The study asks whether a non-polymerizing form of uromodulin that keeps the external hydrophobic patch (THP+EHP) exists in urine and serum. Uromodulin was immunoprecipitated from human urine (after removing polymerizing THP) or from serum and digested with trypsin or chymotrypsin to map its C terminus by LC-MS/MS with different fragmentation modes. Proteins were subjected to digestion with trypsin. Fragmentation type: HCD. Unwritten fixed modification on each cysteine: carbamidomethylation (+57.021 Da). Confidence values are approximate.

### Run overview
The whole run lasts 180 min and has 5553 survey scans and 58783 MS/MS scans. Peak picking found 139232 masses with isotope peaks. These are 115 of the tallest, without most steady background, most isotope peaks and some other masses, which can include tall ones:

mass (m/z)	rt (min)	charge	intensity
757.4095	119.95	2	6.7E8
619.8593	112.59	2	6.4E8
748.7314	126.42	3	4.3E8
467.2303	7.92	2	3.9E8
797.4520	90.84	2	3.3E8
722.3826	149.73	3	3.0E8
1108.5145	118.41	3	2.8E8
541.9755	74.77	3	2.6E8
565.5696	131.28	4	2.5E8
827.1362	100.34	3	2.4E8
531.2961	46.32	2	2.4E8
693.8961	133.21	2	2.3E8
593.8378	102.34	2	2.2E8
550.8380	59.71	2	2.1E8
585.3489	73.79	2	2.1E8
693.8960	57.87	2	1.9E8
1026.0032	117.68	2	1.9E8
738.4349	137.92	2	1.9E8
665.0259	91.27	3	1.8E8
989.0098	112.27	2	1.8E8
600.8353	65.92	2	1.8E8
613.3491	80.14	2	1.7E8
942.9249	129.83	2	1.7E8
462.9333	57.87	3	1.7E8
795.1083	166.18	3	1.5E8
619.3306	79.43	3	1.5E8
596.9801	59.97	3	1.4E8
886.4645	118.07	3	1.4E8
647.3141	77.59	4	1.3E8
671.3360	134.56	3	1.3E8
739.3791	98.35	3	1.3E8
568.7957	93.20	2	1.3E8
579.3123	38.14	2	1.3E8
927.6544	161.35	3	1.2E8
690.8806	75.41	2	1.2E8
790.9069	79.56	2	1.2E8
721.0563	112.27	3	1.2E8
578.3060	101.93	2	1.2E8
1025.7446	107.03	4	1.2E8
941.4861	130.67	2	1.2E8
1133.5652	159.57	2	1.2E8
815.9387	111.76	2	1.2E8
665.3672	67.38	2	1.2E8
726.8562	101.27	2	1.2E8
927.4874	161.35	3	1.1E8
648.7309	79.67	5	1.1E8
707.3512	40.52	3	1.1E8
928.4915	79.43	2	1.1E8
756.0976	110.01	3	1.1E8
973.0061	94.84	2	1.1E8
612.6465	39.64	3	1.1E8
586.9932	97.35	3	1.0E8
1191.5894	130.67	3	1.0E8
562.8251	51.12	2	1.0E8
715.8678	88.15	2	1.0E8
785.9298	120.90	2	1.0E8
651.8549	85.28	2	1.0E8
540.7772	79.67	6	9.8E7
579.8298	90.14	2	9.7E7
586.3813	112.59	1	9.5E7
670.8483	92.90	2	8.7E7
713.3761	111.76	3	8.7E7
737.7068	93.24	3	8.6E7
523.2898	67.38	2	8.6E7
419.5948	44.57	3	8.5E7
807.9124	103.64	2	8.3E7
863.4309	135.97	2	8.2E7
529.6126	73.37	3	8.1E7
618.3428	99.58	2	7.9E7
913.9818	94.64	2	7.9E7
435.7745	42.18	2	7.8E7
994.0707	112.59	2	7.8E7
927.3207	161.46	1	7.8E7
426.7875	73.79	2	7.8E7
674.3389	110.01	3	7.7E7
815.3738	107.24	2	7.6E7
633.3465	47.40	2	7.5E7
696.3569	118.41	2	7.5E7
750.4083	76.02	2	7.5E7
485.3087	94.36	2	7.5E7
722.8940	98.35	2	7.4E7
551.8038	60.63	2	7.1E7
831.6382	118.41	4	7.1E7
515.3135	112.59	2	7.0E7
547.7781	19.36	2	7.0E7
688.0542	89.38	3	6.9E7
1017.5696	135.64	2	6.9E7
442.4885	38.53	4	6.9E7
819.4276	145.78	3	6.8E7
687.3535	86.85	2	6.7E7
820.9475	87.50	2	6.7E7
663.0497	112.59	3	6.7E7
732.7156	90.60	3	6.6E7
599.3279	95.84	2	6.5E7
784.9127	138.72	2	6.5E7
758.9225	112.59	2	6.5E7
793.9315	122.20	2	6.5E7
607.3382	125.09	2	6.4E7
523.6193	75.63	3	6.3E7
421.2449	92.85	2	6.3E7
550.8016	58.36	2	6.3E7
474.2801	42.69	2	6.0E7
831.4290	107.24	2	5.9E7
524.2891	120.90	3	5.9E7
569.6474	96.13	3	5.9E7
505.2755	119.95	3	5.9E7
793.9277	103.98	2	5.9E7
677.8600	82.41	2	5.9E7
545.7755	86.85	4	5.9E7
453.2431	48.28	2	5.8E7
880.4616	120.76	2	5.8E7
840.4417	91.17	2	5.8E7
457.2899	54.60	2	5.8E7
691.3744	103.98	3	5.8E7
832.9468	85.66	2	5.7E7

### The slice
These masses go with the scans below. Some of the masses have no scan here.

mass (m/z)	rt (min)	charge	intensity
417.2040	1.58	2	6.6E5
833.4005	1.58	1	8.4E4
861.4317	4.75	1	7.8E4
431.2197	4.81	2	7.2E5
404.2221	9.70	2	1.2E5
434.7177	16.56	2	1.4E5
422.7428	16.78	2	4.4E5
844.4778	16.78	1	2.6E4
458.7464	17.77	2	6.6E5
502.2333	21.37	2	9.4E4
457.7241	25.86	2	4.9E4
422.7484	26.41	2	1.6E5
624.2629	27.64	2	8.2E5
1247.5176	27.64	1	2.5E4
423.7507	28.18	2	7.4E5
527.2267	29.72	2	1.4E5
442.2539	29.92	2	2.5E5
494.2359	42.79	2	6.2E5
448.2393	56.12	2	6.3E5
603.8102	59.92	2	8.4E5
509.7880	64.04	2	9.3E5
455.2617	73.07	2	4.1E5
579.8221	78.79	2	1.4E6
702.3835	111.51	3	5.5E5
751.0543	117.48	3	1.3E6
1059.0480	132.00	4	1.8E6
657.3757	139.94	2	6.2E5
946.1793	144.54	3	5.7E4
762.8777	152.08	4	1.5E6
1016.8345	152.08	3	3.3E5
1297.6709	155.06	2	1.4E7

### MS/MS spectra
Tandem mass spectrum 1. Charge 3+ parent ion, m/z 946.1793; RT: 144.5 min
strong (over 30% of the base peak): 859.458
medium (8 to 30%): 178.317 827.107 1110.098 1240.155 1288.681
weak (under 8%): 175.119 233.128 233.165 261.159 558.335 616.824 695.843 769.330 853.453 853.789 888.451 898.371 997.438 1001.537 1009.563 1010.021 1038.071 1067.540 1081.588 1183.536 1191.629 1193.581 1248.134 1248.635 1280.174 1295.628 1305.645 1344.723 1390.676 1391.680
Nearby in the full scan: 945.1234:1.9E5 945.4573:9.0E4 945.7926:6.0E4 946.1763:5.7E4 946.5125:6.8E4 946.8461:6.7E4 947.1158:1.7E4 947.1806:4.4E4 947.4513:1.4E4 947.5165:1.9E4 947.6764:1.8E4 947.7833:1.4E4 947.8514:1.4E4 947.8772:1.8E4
Assignment: FIPPYGSGGALYLRPFVIGTGDNIGVR, probability 0.90
Identified fragments:
mz,ion
175.119,y1
558.335,y5
888.451,y9
1001.537,y10
1344.723,y13
1009.563,y19++
1038.071,y20++
1081.588,y21++
1110.098,y22++
1191.629,y23++
1240.155,y24++
827.107,y24+++
1288.681,y25++
859.458,y25+++
261.159,b2
1280.174,y25-NH3++
233.165,a2

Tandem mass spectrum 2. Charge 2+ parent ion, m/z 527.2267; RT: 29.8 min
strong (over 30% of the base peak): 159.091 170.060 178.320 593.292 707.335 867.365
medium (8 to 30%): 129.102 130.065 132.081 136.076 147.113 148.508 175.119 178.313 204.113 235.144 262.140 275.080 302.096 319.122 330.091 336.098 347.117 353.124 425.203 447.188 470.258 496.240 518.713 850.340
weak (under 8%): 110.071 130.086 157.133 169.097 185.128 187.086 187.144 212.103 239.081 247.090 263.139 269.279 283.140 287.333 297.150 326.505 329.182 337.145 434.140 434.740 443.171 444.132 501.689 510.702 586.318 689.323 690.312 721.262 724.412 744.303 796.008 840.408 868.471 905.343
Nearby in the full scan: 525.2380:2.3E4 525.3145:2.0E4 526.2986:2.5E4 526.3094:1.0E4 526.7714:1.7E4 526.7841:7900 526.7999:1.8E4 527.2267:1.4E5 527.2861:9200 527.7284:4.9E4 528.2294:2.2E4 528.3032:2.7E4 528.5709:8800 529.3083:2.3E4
Assignment: WCNPAYDK, probability 0.99
Identified fragments:
mz,ion
147.113,y1
262.140,y2
425.203,y3
496.240,y4
593.292,y5
297.150,y5++
707.335,y6
867.365,y7
347.117,b2
129.102,y1-H2O
130.086,y1-NH3
689.323,y6-H2O
690.312,y6-NH3
850.340,y7-NH3
444.132,b3-NH3
319.122,a2
518.713,prec-NH3++
169.097,int(PA)
212.103,int(NP)
275.080,int(CN)
283.140,int(NPA)
443.171,int(CNPA)
447.188,int(PAYD)
136.076,imm(Y)
159.091,imm(W)

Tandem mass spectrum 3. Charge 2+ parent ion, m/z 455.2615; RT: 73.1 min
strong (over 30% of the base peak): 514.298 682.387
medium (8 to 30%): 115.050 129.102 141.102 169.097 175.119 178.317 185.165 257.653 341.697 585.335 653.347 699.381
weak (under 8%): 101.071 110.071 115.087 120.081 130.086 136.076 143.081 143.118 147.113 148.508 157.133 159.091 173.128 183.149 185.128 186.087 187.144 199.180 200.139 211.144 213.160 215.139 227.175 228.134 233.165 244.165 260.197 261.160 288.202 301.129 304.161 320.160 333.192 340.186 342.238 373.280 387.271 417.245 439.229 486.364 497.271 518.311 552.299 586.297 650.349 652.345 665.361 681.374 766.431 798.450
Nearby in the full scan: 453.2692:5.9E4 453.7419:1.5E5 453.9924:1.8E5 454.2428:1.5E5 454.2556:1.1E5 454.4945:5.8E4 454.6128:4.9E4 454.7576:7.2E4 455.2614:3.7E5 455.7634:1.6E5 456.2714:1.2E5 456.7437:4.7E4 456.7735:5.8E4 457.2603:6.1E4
Assignment: [+43.0058]-ALPAPIER, probability 0.85
Identified fragments:
mz,ion
175.119,y1
304.161,y2
417.245,y3
514.298,y4
257.653,y4++
585.335,y5
682.387,y6
341.697,y6++
115.050,b1
228.134,b2
497.271,y4-NH3
665.361,y6-NH3
200.139,a2
141.102,int(PA-CO)
169.097,int(PA)
183.149,int(LP-CO)
211.144,int(LP)
340.186,int(PIE)

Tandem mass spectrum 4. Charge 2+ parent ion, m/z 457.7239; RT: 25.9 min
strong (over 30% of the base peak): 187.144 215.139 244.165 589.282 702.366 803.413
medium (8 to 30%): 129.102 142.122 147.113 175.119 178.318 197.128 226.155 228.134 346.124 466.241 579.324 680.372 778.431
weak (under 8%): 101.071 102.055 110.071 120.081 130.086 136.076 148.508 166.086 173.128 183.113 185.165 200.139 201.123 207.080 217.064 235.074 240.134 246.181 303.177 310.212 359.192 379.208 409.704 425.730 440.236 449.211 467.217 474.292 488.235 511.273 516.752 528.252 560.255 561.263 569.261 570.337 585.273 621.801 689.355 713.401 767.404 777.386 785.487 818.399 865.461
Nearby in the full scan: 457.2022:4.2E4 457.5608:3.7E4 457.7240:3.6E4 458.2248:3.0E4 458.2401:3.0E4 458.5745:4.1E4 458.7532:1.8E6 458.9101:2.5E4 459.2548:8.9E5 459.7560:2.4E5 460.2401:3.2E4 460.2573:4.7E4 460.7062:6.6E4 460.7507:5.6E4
Assignment: M[+15.9949]STLSGFR, probability 0.90
Identified fragments:
mz,ion
175.119,y1
379.208,y3
466.241,y4
579.324,y5
680.372,y6
767.404,y7
235.074,b2
217.064,b2-H2O
207.080,a2
120.081,imm(F)

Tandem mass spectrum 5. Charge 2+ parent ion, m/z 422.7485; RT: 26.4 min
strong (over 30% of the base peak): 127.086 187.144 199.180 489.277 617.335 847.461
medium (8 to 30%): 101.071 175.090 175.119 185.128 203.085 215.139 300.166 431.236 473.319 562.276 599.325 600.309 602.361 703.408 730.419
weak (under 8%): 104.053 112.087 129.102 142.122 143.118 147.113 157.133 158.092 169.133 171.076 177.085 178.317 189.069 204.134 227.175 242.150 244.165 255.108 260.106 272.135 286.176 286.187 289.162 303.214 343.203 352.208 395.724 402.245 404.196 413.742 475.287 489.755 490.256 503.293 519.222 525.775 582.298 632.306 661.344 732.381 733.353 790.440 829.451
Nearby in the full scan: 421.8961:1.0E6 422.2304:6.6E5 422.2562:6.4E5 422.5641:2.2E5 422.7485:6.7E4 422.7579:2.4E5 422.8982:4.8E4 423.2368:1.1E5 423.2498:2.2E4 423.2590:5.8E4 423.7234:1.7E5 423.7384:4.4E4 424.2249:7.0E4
Assignment: QGALSALGK, probability 0.20; else IIVEANGK with an M+1 precursor, probability 0.10
Another sequence also explains some of the peaks.
Identified fragments (best match):
mz,ion
147.113,y1
204.134,y2
475.287,y5
129.102,y1-H2O
286.176,y6-NH3++
101.071,a1
158.092,a2
413.742,prec-H2O++
Looks chimeric with: TIAMGSTEGLKR, 3+, precursor 421.90. Ions: y1 175.119, b2 215.139, y2 303.214, y4 473.319, y5 602.361, y6 703.408, y7 790.440, y8 847.461

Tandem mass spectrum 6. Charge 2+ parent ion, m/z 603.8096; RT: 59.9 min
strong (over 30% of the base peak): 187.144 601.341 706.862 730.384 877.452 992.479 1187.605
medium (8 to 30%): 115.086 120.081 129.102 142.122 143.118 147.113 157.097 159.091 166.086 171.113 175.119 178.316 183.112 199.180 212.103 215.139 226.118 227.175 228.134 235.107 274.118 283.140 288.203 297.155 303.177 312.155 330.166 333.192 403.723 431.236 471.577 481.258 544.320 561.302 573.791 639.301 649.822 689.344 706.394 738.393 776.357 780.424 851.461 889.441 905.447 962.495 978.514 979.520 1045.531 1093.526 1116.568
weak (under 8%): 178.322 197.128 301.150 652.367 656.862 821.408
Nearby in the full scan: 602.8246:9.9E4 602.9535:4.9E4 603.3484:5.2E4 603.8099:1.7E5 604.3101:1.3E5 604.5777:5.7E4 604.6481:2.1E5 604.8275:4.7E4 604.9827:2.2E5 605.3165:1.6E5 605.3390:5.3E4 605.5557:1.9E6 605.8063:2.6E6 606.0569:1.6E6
Assignment: LTDFEGLQAGR, probability 0.99
Identified fragments:
mz,ion
175.119,y1
303.177,y3
431.236,y4
544.320,y5
601.341,y6
730.384,y7
877.452,y8
992.479,y9
1093.526,y10
215.139,b2
330.166,b3
197.128,b2-H2O
312.155,b3-H2O
187.144,a2
143.118,int(GL-CO)
171.113,int(GL)
120.081,imm(F)

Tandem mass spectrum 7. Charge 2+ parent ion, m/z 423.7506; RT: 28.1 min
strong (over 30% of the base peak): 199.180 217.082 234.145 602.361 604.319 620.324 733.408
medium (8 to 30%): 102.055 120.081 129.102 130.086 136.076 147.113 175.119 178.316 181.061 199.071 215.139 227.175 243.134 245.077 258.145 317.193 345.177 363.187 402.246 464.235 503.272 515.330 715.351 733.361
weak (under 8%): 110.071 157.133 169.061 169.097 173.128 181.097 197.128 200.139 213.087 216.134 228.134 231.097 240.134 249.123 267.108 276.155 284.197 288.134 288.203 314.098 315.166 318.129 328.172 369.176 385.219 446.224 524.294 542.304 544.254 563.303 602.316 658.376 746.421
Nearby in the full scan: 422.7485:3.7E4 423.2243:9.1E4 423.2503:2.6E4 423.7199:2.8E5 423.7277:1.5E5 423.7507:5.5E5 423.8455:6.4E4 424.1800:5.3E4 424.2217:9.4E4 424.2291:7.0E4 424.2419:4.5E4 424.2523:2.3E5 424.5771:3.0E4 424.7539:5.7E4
Assignment: LLGVTESK, probability 0.99
Identified fragments:
mz,ion
147.113,y1
234.145,y2
363.187,y3
464.235,y4
563.303,y5
620.324,y6
733.408,y7
227.175,b2
284.197,b3
129.102,y1-H2O
130.086,y1-NH3
216.134,y2-H2O
345.177,y3-H2O
446.224,y4-H2O
602.316,y6-H2O
199.180,a2
240.134,int(GVT-H2O)
258.145,int(GVT)
318.129,int(TES)
102.055,imm(E)
Looks chimeric with: LETWAAR, 2+, precursor 423.73. Ions: y1 175.119, b2 243.134, y3 317.193, y4 503.272, y5 604.319, y6 733.361

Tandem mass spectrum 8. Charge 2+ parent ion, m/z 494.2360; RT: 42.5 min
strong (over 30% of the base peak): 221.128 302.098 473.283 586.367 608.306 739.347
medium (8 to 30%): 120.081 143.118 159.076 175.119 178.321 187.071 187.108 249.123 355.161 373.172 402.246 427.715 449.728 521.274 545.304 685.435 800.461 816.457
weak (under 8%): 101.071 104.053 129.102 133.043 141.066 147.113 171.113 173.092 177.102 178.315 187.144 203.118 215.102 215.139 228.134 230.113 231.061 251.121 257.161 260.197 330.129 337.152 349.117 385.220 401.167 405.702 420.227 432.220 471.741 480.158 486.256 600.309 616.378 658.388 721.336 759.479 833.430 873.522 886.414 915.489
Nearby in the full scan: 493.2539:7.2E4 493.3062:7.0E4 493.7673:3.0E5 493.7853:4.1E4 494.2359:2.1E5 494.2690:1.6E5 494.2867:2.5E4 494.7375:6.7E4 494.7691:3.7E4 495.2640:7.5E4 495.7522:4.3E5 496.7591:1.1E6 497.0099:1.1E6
Assignment: TFMSTCLK, probability 0.99
Identified fragments:
mz,ion
147.113,y1
260.197,y2
420.227,y3
521.274,y4
608.306,y5
739.347,y6
886.414,y7
249.123,b2
129.102,y1-H2O
721.336,y6-H2O
221.128,a2
349.117,int(STC)
480.158,int(MSTC)
104.053,imm(M)
120.081,imm(F)
133.043,imm(C(cam))

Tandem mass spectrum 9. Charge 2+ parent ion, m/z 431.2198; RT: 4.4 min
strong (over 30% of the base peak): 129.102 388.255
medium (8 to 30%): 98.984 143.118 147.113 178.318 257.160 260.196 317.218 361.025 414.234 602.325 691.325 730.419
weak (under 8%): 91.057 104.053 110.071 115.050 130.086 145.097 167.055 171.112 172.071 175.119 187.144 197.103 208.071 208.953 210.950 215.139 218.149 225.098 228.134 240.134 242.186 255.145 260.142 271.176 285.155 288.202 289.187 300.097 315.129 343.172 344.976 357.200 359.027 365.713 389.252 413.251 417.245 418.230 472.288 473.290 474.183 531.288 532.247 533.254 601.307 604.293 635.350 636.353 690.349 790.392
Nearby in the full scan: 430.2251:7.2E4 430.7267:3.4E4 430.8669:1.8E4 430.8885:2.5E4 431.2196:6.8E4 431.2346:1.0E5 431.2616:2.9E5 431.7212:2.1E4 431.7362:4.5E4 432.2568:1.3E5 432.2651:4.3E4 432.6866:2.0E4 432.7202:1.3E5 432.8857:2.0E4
Assignment: AVSADEAAK, probability 0.99
Identified fragments:
mz,ion
147.113,y1
218.149,y2
289.187,y3
418.230,y4
533.254,y5
604.293,y6
691.325,y7
790.392,y8
171.112,b2
129.102,y1-H2O
130.086,y1-NH3
271.176,y3-H2O
240.134,b3-H2O
143.118,a2

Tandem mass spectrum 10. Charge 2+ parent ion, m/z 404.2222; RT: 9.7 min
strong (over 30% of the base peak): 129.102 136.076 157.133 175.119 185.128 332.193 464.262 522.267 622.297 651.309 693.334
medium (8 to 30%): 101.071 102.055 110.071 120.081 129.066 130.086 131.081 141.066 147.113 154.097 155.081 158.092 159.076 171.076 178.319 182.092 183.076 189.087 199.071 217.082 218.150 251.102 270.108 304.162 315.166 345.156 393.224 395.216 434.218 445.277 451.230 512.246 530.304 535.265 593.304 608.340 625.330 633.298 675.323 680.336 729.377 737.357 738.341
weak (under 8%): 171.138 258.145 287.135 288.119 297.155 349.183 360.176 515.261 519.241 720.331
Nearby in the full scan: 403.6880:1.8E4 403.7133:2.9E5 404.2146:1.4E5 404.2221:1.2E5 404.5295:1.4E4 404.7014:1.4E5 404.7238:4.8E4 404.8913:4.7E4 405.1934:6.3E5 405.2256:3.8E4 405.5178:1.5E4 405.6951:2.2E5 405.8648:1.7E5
Assignment: AGSFLGAGK, probability 0.85
Identified fragments:
mz,ion
147.113,y1
332.193,y4
445.277,y5
129.066,b2
129.102,y1-H2O
130.086,y1-NH3
258.145,y3-NH3
315.166,y4-NH3
345.156,b4-H2O
515.261,b6-H2O
101.071,a2
395.216,prec-H2O++
120.081,imm(F)
Looks chimeric with: ASEAFER, 2+, precursor 405.19. Ions: b2 159.076, y1 175.119, b3 288.119, y2 304.162, y3 451.230, y4 522.267, y5 651.309, y6 738.341

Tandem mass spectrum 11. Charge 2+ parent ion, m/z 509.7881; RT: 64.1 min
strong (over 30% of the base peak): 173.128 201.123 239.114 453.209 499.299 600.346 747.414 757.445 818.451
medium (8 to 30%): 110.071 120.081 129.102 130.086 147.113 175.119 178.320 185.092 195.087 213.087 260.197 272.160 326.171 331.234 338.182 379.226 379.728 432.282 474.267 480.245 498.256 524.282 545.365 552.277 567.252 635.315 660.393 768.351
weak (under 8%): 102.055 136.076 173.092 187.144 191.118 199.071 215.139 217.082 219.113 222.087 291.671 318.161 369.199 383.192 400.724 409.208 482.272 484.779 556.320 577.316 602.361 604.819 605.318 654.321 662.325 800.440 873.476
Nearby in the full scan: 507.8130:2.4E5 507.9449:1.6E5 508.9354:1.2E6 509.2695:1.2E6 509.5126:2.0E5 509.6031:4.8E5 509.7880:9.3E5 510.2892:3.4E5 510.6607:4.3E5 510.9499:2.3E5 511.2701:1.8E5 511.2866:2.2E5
Assignment: SLAFTPNIR, probability 0.99
Identified fragments:
mz,ion
175.119,y1
499.299,y4
600.346,y5
747.414,y6
818.451,y7
201.123,b2
272.160,b3
482.272,y4-NH3
291.671,y5-H2O++
800.440,y7-H2O
400.724,y7-H2O++
173.128,a2
191.118,int(AF-CO)
219.113,int(AF)
120.081,imm(F)
Looks chimeric with: THVDVTDPDLTALK, 3+, precursor 508.93. Ions: y1 147.113, b2 239.114, y2 260.197, y3 331.234, b3 338.182, y4 432.282, b4 453.209, y5 545.365, b5 552.277, y6 660.393, y7 757.445, b7 768.351

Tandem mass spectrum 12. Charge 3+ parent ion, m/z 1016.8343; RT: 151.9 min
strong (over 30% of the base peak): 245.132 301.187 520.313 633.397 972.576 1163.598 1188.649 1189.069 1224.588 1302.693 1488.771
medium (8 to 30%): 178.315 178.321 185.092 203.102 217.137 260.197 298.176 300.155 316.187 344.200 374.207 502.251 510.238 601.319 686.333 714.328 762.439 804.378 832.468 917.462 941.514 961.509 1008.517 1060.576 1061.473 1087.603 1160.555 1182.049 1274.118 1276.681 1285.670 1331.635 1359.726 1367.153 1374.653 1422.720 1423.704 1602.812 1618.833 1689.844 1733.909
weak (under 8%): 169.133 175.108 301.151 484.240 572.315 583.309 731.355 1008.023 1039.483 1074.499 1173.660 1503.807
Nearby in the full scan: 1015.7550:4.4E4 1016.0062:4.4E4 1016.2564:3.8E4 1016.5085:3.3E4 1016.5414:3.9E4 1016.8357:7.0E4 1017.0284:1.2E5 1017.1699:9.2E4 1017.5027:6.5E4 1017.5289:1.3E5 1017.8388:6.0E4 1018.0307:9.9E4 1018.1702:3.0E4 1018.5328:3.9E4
Assignment: TTLADVAGCDEAKEEVGELVEFLRDPGK, probability 0.98
Identified fragments:
mz,ion
301.187,y3
572.315,y5
832.468,y7
961.509,y8
1060.576,y9
1173.660,y10
1302.693,y11
1359.726,y12
1160.555,y20++
1189.069,y21++
1224.588,y22++
1274.118,y23++
1331.635,y24++
1367.153,y25++
1423.704,y26++
203.102,b2
316.187,b3
502.251,b5
601.319,b6
1374.653,b25++
1285.670,y11-NH3
185.092,b2-H2O
298.176,b3-H2O
484.240,b5-H2O
583.309,b6-H2O
175.108,a2
300.155,int(LAD)

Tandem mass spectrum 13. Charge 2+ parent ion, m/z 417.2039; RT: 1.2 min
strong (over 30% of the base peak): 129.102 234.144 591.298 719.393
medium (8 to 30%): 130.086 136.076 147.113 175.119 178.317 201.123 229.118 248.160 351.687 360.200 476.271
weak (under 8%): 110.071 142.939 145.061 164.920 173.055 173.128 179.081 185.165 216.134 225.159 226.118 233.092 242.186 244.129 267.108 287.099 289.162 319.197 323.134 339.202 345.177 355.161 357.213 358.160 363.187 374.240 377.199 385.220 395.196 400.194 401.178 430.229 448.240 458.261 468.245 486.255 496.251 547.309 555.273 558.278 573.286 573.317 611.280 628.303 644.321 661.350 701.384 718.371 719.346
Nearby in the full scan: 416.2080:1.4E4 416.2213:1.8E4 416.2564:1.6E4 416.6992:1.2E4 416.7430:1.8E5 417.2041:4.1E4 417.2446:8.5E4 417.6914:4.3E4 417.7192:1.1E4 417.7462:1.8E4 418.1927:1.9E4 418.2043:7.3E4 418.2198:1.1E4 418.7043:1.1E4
Assignment: DGNVEATK, probability 0.90
Identified fragments:
mz,ion
147.113,y1
248.160,y2
319.197,y3
448.240,y4
547.309,y5
661.350,y6
718.371,y7
173.055,b2
287.099,b3
129.102,y1-H2O
130.086,y1-NH3
430.229,y4-H2O
644.321,y6-NH3
145.061,a2

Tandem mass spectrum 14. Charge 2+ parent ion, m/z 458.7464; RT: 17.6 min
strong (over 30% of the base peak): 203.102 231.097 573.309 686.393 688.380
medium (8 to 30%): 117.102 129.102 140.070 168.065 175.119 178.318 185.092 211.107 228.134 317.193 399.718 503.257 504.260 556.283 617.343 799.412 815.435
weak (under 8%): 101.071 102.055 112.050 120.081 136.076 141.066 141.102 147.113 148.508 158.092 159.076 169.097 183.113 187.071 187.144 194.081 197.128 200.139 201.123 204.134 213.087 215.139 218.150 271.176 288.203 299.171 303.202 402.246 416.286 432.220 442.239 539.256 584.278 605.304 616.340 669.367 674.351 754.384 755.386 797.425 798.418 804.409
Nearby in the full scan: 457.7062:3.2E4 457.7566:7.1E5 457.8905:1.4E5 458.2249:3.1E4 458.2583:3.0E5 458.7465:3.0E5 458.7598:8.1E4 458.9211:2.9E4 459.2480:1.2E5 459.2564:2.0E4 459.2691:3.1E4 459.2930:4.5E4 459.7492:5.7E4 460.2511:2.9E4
Assignment: TELNGNLR, probability 0.99
Identified fragments:
mz,ion
175.119,y1
288.203,y2
402.246,y3
573.309,y5
686.393,y6
815.435,y7
231.097,b2
158.092,y1-NH3
271.176,y2-NH3
442.239,y4-NH3
556.283,y5-NH3
669.367,y6-NH3
797.425,y7-H2O
213.087,b2-H2O
203.102,a2
200.139,int(LN-CO)
228.134,int(LN)
102.055,imm(E)

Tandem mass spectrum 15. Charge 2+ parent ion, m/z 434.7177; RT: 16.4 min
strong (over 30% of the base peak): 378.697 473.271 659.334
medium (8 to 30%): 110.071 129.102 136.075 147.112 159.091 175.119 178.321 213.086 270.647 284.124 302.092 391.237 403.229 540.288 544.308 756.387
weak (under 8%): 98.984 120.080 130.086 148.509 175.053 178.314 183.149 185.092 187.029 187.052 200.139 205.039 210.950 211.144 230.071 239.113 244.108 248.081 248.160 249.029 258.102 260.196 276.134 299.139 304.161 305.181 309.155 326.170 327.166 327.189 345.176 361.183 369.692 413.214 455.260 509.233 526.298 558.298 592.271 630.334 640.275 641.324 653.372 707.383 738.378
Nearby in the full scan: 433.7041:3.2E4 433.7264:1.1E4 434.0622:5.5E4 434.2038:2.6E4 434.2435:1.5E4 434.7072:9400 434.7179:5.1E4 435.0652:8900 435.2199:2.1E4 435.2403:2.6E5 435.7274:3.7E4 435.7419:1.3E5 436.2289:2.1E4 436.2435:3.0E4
Assignment: [+43.0058]-GDLHVER, probability 0.35
Identified fragments:
mz,ion
175.119,y1
304.161,y2
403.229,y3
540.288,y4
270.647,y4++
653.372,y5
327.189,y5++
110.071,imm(H)

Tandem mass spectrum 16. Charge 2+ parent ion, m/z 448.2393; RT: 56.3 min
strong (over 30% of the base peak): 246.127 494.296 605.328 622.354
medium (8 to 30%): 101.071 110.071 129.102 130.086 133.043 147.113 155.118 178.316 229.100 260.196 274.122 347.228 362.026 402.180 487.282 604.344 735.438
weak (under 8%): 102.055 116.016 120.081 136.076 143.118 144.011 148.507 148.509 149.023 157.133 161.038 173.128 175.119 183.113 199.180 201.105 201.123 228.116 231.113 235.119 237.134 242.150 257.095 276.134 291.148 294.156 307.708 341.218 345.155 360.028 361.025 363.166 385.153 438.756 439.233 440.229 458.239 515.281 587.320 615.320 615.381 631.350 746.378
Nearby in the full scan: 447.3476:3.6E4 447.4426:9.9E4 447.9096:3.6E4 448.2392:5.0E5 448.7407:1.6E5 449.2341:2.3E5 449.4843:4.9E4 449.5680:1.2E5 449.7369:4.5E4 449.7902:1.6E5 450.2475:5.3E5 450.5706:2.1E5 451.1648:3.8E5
Assignment: CLQFSLK, probability 0.99
Identified fragments:
mz,ion
147.113,y1
260.196,y2
347.228,y3
494.296,y4
622.354,y5
735.438,y6
274.122,b2
402.180,b3
129.102,y1-H2O
130.086,y1-NH3
604.344,y5-H2O
605.328,y5-NH3
385.153,b3-NH3
133.043,a1
246.127,a2
439.233,prec-H2O++
173.128,int(SL-CO)
183.113,int(SL-H2O)
201.123,int(SL)
242.150,int(LQ)
276.134,int(QF)
345.155,int(QFS-H2O)
363.166,int(QFS)
101.071,imm(Q)
120.081,imm(F)

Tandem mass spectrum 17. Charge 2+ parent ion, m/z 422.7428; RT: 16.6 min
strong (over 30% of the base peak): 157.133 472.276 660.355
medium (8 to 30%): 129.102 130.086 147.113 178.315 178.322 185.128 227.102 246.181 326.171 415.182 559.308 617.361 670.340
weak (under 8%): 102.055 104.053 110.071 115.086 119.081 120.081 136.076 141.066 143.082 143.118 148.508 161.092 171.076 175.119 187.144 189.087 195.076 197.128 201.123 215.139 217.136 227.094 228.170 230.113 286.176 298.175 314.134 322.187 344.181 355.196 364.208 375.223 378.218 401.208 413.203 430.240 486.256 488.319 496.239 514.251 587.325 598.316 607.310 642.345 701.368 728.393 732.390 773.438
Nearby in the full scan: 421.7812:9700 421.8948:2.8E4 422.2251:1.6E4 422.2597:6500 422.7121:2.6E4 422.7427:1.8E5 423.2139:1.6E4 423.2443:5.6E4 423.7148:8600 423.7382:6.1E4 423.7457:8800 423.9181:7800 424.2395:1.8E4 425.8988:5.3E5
Assignment: ALTSPEVK, probability 0.99
Identified fragments:
mz,ion
147.113,y1
246.181,y2
375.223,y3
472.276,y4
559.308,y5
660.355,y6
773.438,y7
185.128,b2
286.176,b3
129.102,y1-H2O
130.086,y1-NH3
228.170,y2-H2O
642.345,y6-H2O
378.218,y7-H2O++
355.196,b4-H2O
157.133,a2
161.092,int(TS-CO)
171.076,int(TS-H2O)
187.144,int(LT-CO)
189.087,int(TS)
197.128,int(LT-H2O)
215.139,int(LT)
227.102,int(PE)
314.134,int(SPE)
326.171,int(PEV)
413.203,int(SPEV)
415.182,int(TSPE)
102.055,imm(E)

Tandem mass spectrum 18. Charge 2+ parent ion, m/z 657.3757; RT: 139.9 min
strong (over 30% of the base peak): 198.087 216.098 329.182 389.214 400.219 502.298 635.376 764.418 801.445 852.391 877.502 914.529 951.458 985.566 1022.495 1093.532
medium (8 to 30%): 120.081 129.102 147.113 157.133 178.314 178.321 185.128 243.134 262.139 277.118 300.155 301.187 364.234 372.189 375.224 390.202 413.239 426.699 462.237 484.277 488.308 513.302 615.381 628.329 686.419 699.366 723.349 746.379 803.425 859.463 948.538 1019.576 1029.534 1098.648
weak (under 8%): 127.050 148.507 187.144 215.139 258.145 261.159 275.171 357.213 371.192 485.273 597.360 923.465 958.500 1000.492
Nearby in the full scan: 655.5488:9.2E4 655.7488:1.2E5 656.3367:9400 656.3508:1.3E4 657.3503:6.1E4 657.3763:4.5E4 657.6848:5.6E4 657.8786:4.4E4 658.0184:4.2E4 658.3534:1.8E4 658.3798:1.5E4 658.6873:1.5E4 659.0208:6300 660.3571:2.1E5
Assignment: unidentified

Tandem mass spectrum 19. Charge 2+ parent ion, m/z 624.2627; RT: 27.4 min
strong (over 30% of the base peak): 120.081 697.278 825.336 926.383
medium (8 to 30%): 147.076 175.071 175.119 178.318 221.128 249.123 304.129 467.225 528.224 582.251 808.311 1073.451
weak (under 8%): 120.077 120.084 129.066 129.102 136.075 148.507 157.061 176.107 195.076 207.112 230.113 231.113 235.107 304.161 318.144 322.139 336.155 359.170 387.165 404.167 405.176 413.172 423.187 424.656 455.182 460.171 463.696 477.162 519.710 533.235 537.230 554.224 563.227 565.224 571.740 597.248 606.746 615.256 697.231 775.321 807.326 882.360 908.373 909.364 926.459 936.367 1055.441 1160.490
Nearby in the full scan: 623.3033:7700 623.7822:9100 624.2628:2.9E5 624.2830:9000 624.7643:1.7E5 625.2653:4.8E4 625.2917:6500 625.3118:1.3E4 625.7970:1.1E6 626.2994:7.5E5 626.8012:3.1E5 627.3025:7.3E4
Assignment: SSFTQDDYER, probability 0.99
Identified fragments:
mz,ion
175.119,y1
304.161,y2
467.225,y3
582.251,y4
697.278,y5
825.336,y6
413.172,y6++
926.383,y7
463.696,y7++
1073.451,y8
537.230,y8++
1160.490,y9
175.071,b2
322.139,b3
423.187,b4
565.224,y4-NH3
807.326,y6-H2O
808.311,y6-NH3
404.167,y6-H2O++
908.373,y7-H2O
909.364,y7-NH3
455.182,y7-NH3++
1055.441,y8-H2O
528.224,y8-H2O++
571.740,y9-H2O++
157.061,b2-H2O
304.129,b3-H2O
405.176,b4-H2O
533.235,b5-H2O
147.076,a2
615.256,prec-H2O++
207.112,int(SF-CO)
221.128,int(FT-CO)
230.113,int(TQ)
231.113,int(FT-H2O)
235.107,int(SF)
249.123,int(FT)
318.144,int(SFT-H2O)
336.155,int(SFT)
120.081,imm(F)
136.075,imm(Y)

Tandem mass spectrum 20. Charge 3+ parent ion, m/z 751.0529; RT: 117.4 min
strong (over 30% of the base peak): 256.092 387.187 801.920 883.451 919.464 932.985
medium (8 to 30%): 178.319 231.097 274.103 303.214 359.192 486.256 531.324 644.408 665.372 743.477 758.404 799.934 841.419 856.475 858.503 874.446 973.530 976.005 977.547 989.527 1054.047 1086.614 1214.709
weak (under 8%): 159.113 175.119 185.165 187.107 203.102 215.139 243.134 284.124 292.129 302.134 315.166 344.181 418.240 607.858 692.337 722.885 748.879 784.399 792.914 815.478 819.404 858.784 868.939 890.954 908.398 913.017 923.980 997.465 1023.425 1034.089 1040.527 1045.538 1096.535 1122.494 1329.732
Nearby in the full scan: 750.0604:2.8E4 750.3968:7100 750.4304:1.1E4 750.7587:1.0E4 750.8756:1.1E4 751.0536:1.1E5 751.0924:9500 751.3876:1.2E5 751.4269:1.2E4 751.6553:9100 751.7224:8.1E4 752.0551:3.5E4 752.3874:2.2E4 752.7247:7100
Assignment: [+43.0058]-TEIVYSADDKLDDVILDRK, probability 0.90
Identified fragments:
mz,ion
303.214,y2
418.240,y3
531.324,y4
644.408,y5
743.477,y6
858.503,y7
973.530,y8
1086.614,y9
1214.709,y10
607.858,y10++
1329.732,y11
665.372,y11++
722.885,y12++
758.404,y13++
801.920,y14++
883.451,y15++
932.985,y16++
989.527,y17++
1054.047,y18++
274.103,b2
387.187,b3
486.256,b4
792.914,y14-H2O++
874.446,y15-H2O++
923.980,y16-H2O++
1045.538,y18-NH3++
256.092,b2-H2O
359.192,a3
215.139,int(EI-CO)
243.134,int(EI)

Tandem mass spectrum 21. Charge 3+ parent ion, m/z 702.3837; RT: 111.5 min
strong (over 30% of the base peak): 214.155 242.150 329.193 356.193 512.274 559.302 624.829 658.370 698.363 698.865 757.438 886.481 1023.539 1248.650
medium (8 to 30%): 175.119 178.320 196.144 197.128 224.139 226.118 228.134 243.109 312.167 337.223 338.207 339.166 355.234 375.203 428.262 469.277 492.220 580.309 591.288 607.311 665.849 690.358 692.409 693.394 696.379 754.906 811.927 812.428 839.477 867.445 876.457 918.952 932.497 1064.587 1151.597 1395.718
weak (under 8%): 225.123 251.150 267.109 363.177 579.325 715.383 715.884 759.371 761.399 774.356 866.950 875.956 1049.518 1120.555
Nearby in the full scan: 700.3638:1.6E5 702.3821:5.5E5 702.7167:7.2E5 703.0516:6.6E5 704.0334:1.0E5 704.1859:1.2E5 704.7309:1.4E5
Assignment: QILQNLFPQHEVVMVPGR, probability 0.99
Identified fragments:
mz,ion
175.119,y1
329.193,y3
428.262,y4
559.302,y5
658.370,y6
757.438,y7
886.481,y8
1023.539,y9
512.274,y9++
1151.597,y10
1248.650,y11
624.829,y11++
1395.718,y12
698.363,y12++
754.906,y13++
811.927,y14++
875.956,y15++
932.497,y16++
242.150,b2
355.234,b3
312.167,y3-NH3
866.950,y15-H2O++
867.445,y15-NH3++
224.139,b2-H2O
225.123,b2-NH3
337.223,b3-H2O
338.207,b3-NH3
579.325,b5-H2O
580.309,b5-NH3
692.409,b6-H2O
693.394,b6-NH3
839.477,b7-H2O
1064.587,b9-H2O
665.849,b11-H2O++
715.383,b12-H2O++
214.155,a2
696.379,prec-H2O+++
197.128,int(VP)
226.118,int(PQ)
228.134,int(NL)
243.109,int(QN)
267.109,int(HE)
356.193,int(LQN)
363.177,int(PQH)
375.203,int(NLF)
469.277,int(ILQN)
492.220,int(PQHE)
591.288,int(PQHEV)
690.358,int(PQHEVV)
698.865,y12++ 13C
715.884,b12-H2O++ 13C
812.428,y14++ 13C
876.457,y15++ 13C

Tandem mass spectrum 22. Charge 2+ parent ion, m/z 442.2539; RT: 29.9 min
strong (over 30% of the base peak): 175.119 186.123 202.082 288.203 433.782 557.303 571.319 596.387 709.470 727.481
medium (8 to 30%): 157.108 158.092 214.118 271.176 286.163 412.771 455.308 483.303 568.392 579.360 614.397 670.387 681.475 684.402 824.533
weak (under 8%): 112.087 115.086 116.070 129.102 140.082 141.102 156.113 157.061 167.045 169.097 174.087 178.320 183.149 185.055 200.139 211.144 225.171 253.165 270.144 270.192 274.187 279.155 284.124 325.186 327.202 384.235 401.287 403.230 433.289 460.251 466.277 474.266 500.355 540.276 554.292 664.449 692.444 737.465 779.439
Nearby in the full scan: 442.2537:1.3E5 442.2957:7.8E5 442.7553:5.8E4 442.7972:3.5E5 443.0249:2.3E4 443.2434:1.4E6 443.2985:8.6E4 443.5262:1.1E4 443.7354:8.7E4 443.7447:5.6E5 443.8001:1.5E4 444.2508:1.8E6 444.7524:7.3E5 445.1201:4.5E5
Assignment: NVIPGEVR, probability 0.99
Identified fragments:
mz,ion
175.119,y1
274.187,y2
403.230,y3
460.251,y4
557.303,y5
279.155,y5++
670.387,y6
214.118,b2
327.202,b3
157.108,y1-H2O
158.092,y1-NH3
540.276,y5-NH3
186.123,a2
284.124,int(PGE)
112.087,imm(R-NH3)
Looks chimeric with: RLNVLLR, 2+, precursor 442.30. Ions: b2 270.192, y2 288.203, b3 384.235, y3 401.287, b4 483.303, y4 500.355, b5 596.387, y5 614.397, b6 709.470, y6 727.481

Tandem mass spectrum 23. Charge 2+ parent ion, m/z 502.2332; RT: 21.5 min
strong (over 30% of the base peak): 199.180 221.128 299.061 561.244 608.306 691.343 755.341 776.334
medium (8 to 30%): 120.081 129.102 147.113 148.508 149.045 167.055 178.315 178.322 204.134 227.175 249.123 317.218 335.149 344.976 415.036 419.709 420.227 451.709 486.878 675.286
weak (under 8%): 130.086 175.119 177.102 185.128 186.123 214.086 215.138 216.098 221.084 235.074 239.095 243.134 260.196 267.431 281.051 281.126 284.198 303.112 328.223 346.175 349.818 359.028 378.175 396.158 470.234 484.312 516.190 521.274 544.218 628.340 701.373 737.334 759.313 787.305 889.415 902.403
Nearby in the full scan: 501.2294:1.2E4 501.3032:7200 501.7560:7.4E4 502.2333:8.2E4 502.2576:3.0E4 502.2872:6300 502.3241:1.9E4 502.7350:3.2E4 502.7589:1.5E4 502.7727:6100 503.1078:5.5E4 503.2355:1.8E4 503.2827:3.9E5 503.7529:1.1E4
Against scan 8, this peptide measures about 15.99 Da heavier. The peaks in common include that scan's b2, y1, y2, y3, y4 and y5. Moved by the same mass: scan 8's y6 to 755.341, y7 to 902.403.
Assignment: TFM[+15.9949]STCLK, probability 0.99
Identified fragments:
mz,ion
147.113,y1
260.196,y2
420.227,y3
521.274,y4
608.306,y5
755.341,y6
378.175,y6++
902.403,y7
451.709,y7++
249.123,b2
396.158,b3
129.102,y1-H2O
130.086,y1-NH3
691.343,y6-CH4SO
737.334,y6-H2O
346.175,y6-CH4SO++
419.709,y7-CH4SO++
221.128,a2
470.234,prec-CH4SO++
120.081,imm(F)
Looks chimeric with: LITNPECR, 2+, precursor 501.76. Ions: y1 175.119, b2 227.175, b3 328.223, y2 335.149, y4 561.244, y5 675.286, y6 776.334, y7 889.415

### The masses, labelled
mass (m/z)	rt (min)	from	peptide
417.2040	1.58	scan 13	DGNVEATK
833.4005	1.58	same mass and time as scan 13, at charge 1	DGNVEATK
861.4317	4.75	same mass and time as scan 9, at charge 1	AVSADEAAK
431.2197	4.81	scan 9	AVSADEAAK
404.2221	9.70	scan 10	AGSFLGAGK
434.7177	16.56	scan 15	[+43.0058]-GDLHVER (only a guess)
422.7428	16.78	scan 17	ALTSPEVK
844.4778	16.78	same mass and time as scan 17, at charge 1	ALTSPEVK
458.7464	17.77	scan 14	TELNGNLR
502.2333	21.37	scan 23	TFM[+15.9949]STCLK
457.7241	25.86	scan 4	M[+15.9949]STLSGFR
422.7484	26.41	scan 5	QGALSALGK (only a guess)
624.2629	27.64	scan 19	SSFTQDDYER
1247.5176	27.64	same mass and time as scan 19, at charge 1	SSFTQDDYER
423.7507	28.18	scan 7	LLGVTESK
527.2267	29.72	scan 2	WCNPAYDK
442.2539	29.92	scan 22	NVIPGEVR
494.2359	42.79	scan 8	TFMSTCLK
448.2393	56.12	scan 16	CLQFSLK
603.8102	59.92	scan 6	LTDFEGLQAGR
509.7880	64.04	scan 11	SLAFTPNIR
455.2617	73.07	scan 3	[+43.0058]-ALPAPIER
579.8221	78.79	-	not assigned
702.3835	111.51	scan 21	QILQNLFPQHEVVMVPGR
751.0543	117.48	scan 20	[+43.0058]-TEIVYSADDKLDDVILDRK
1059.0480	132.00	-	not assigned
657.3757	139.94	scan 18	not assigned
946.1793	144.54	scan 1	FIPPYGSGGALYLRPFVIGTGDNIGVR
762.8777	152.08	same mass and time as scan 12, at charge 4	TTLADVAGCDEAKEEVGELVEFLRDPGK
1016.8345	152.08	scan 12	TTLADVAGCDEAKEEVGELVEFLRDPGK
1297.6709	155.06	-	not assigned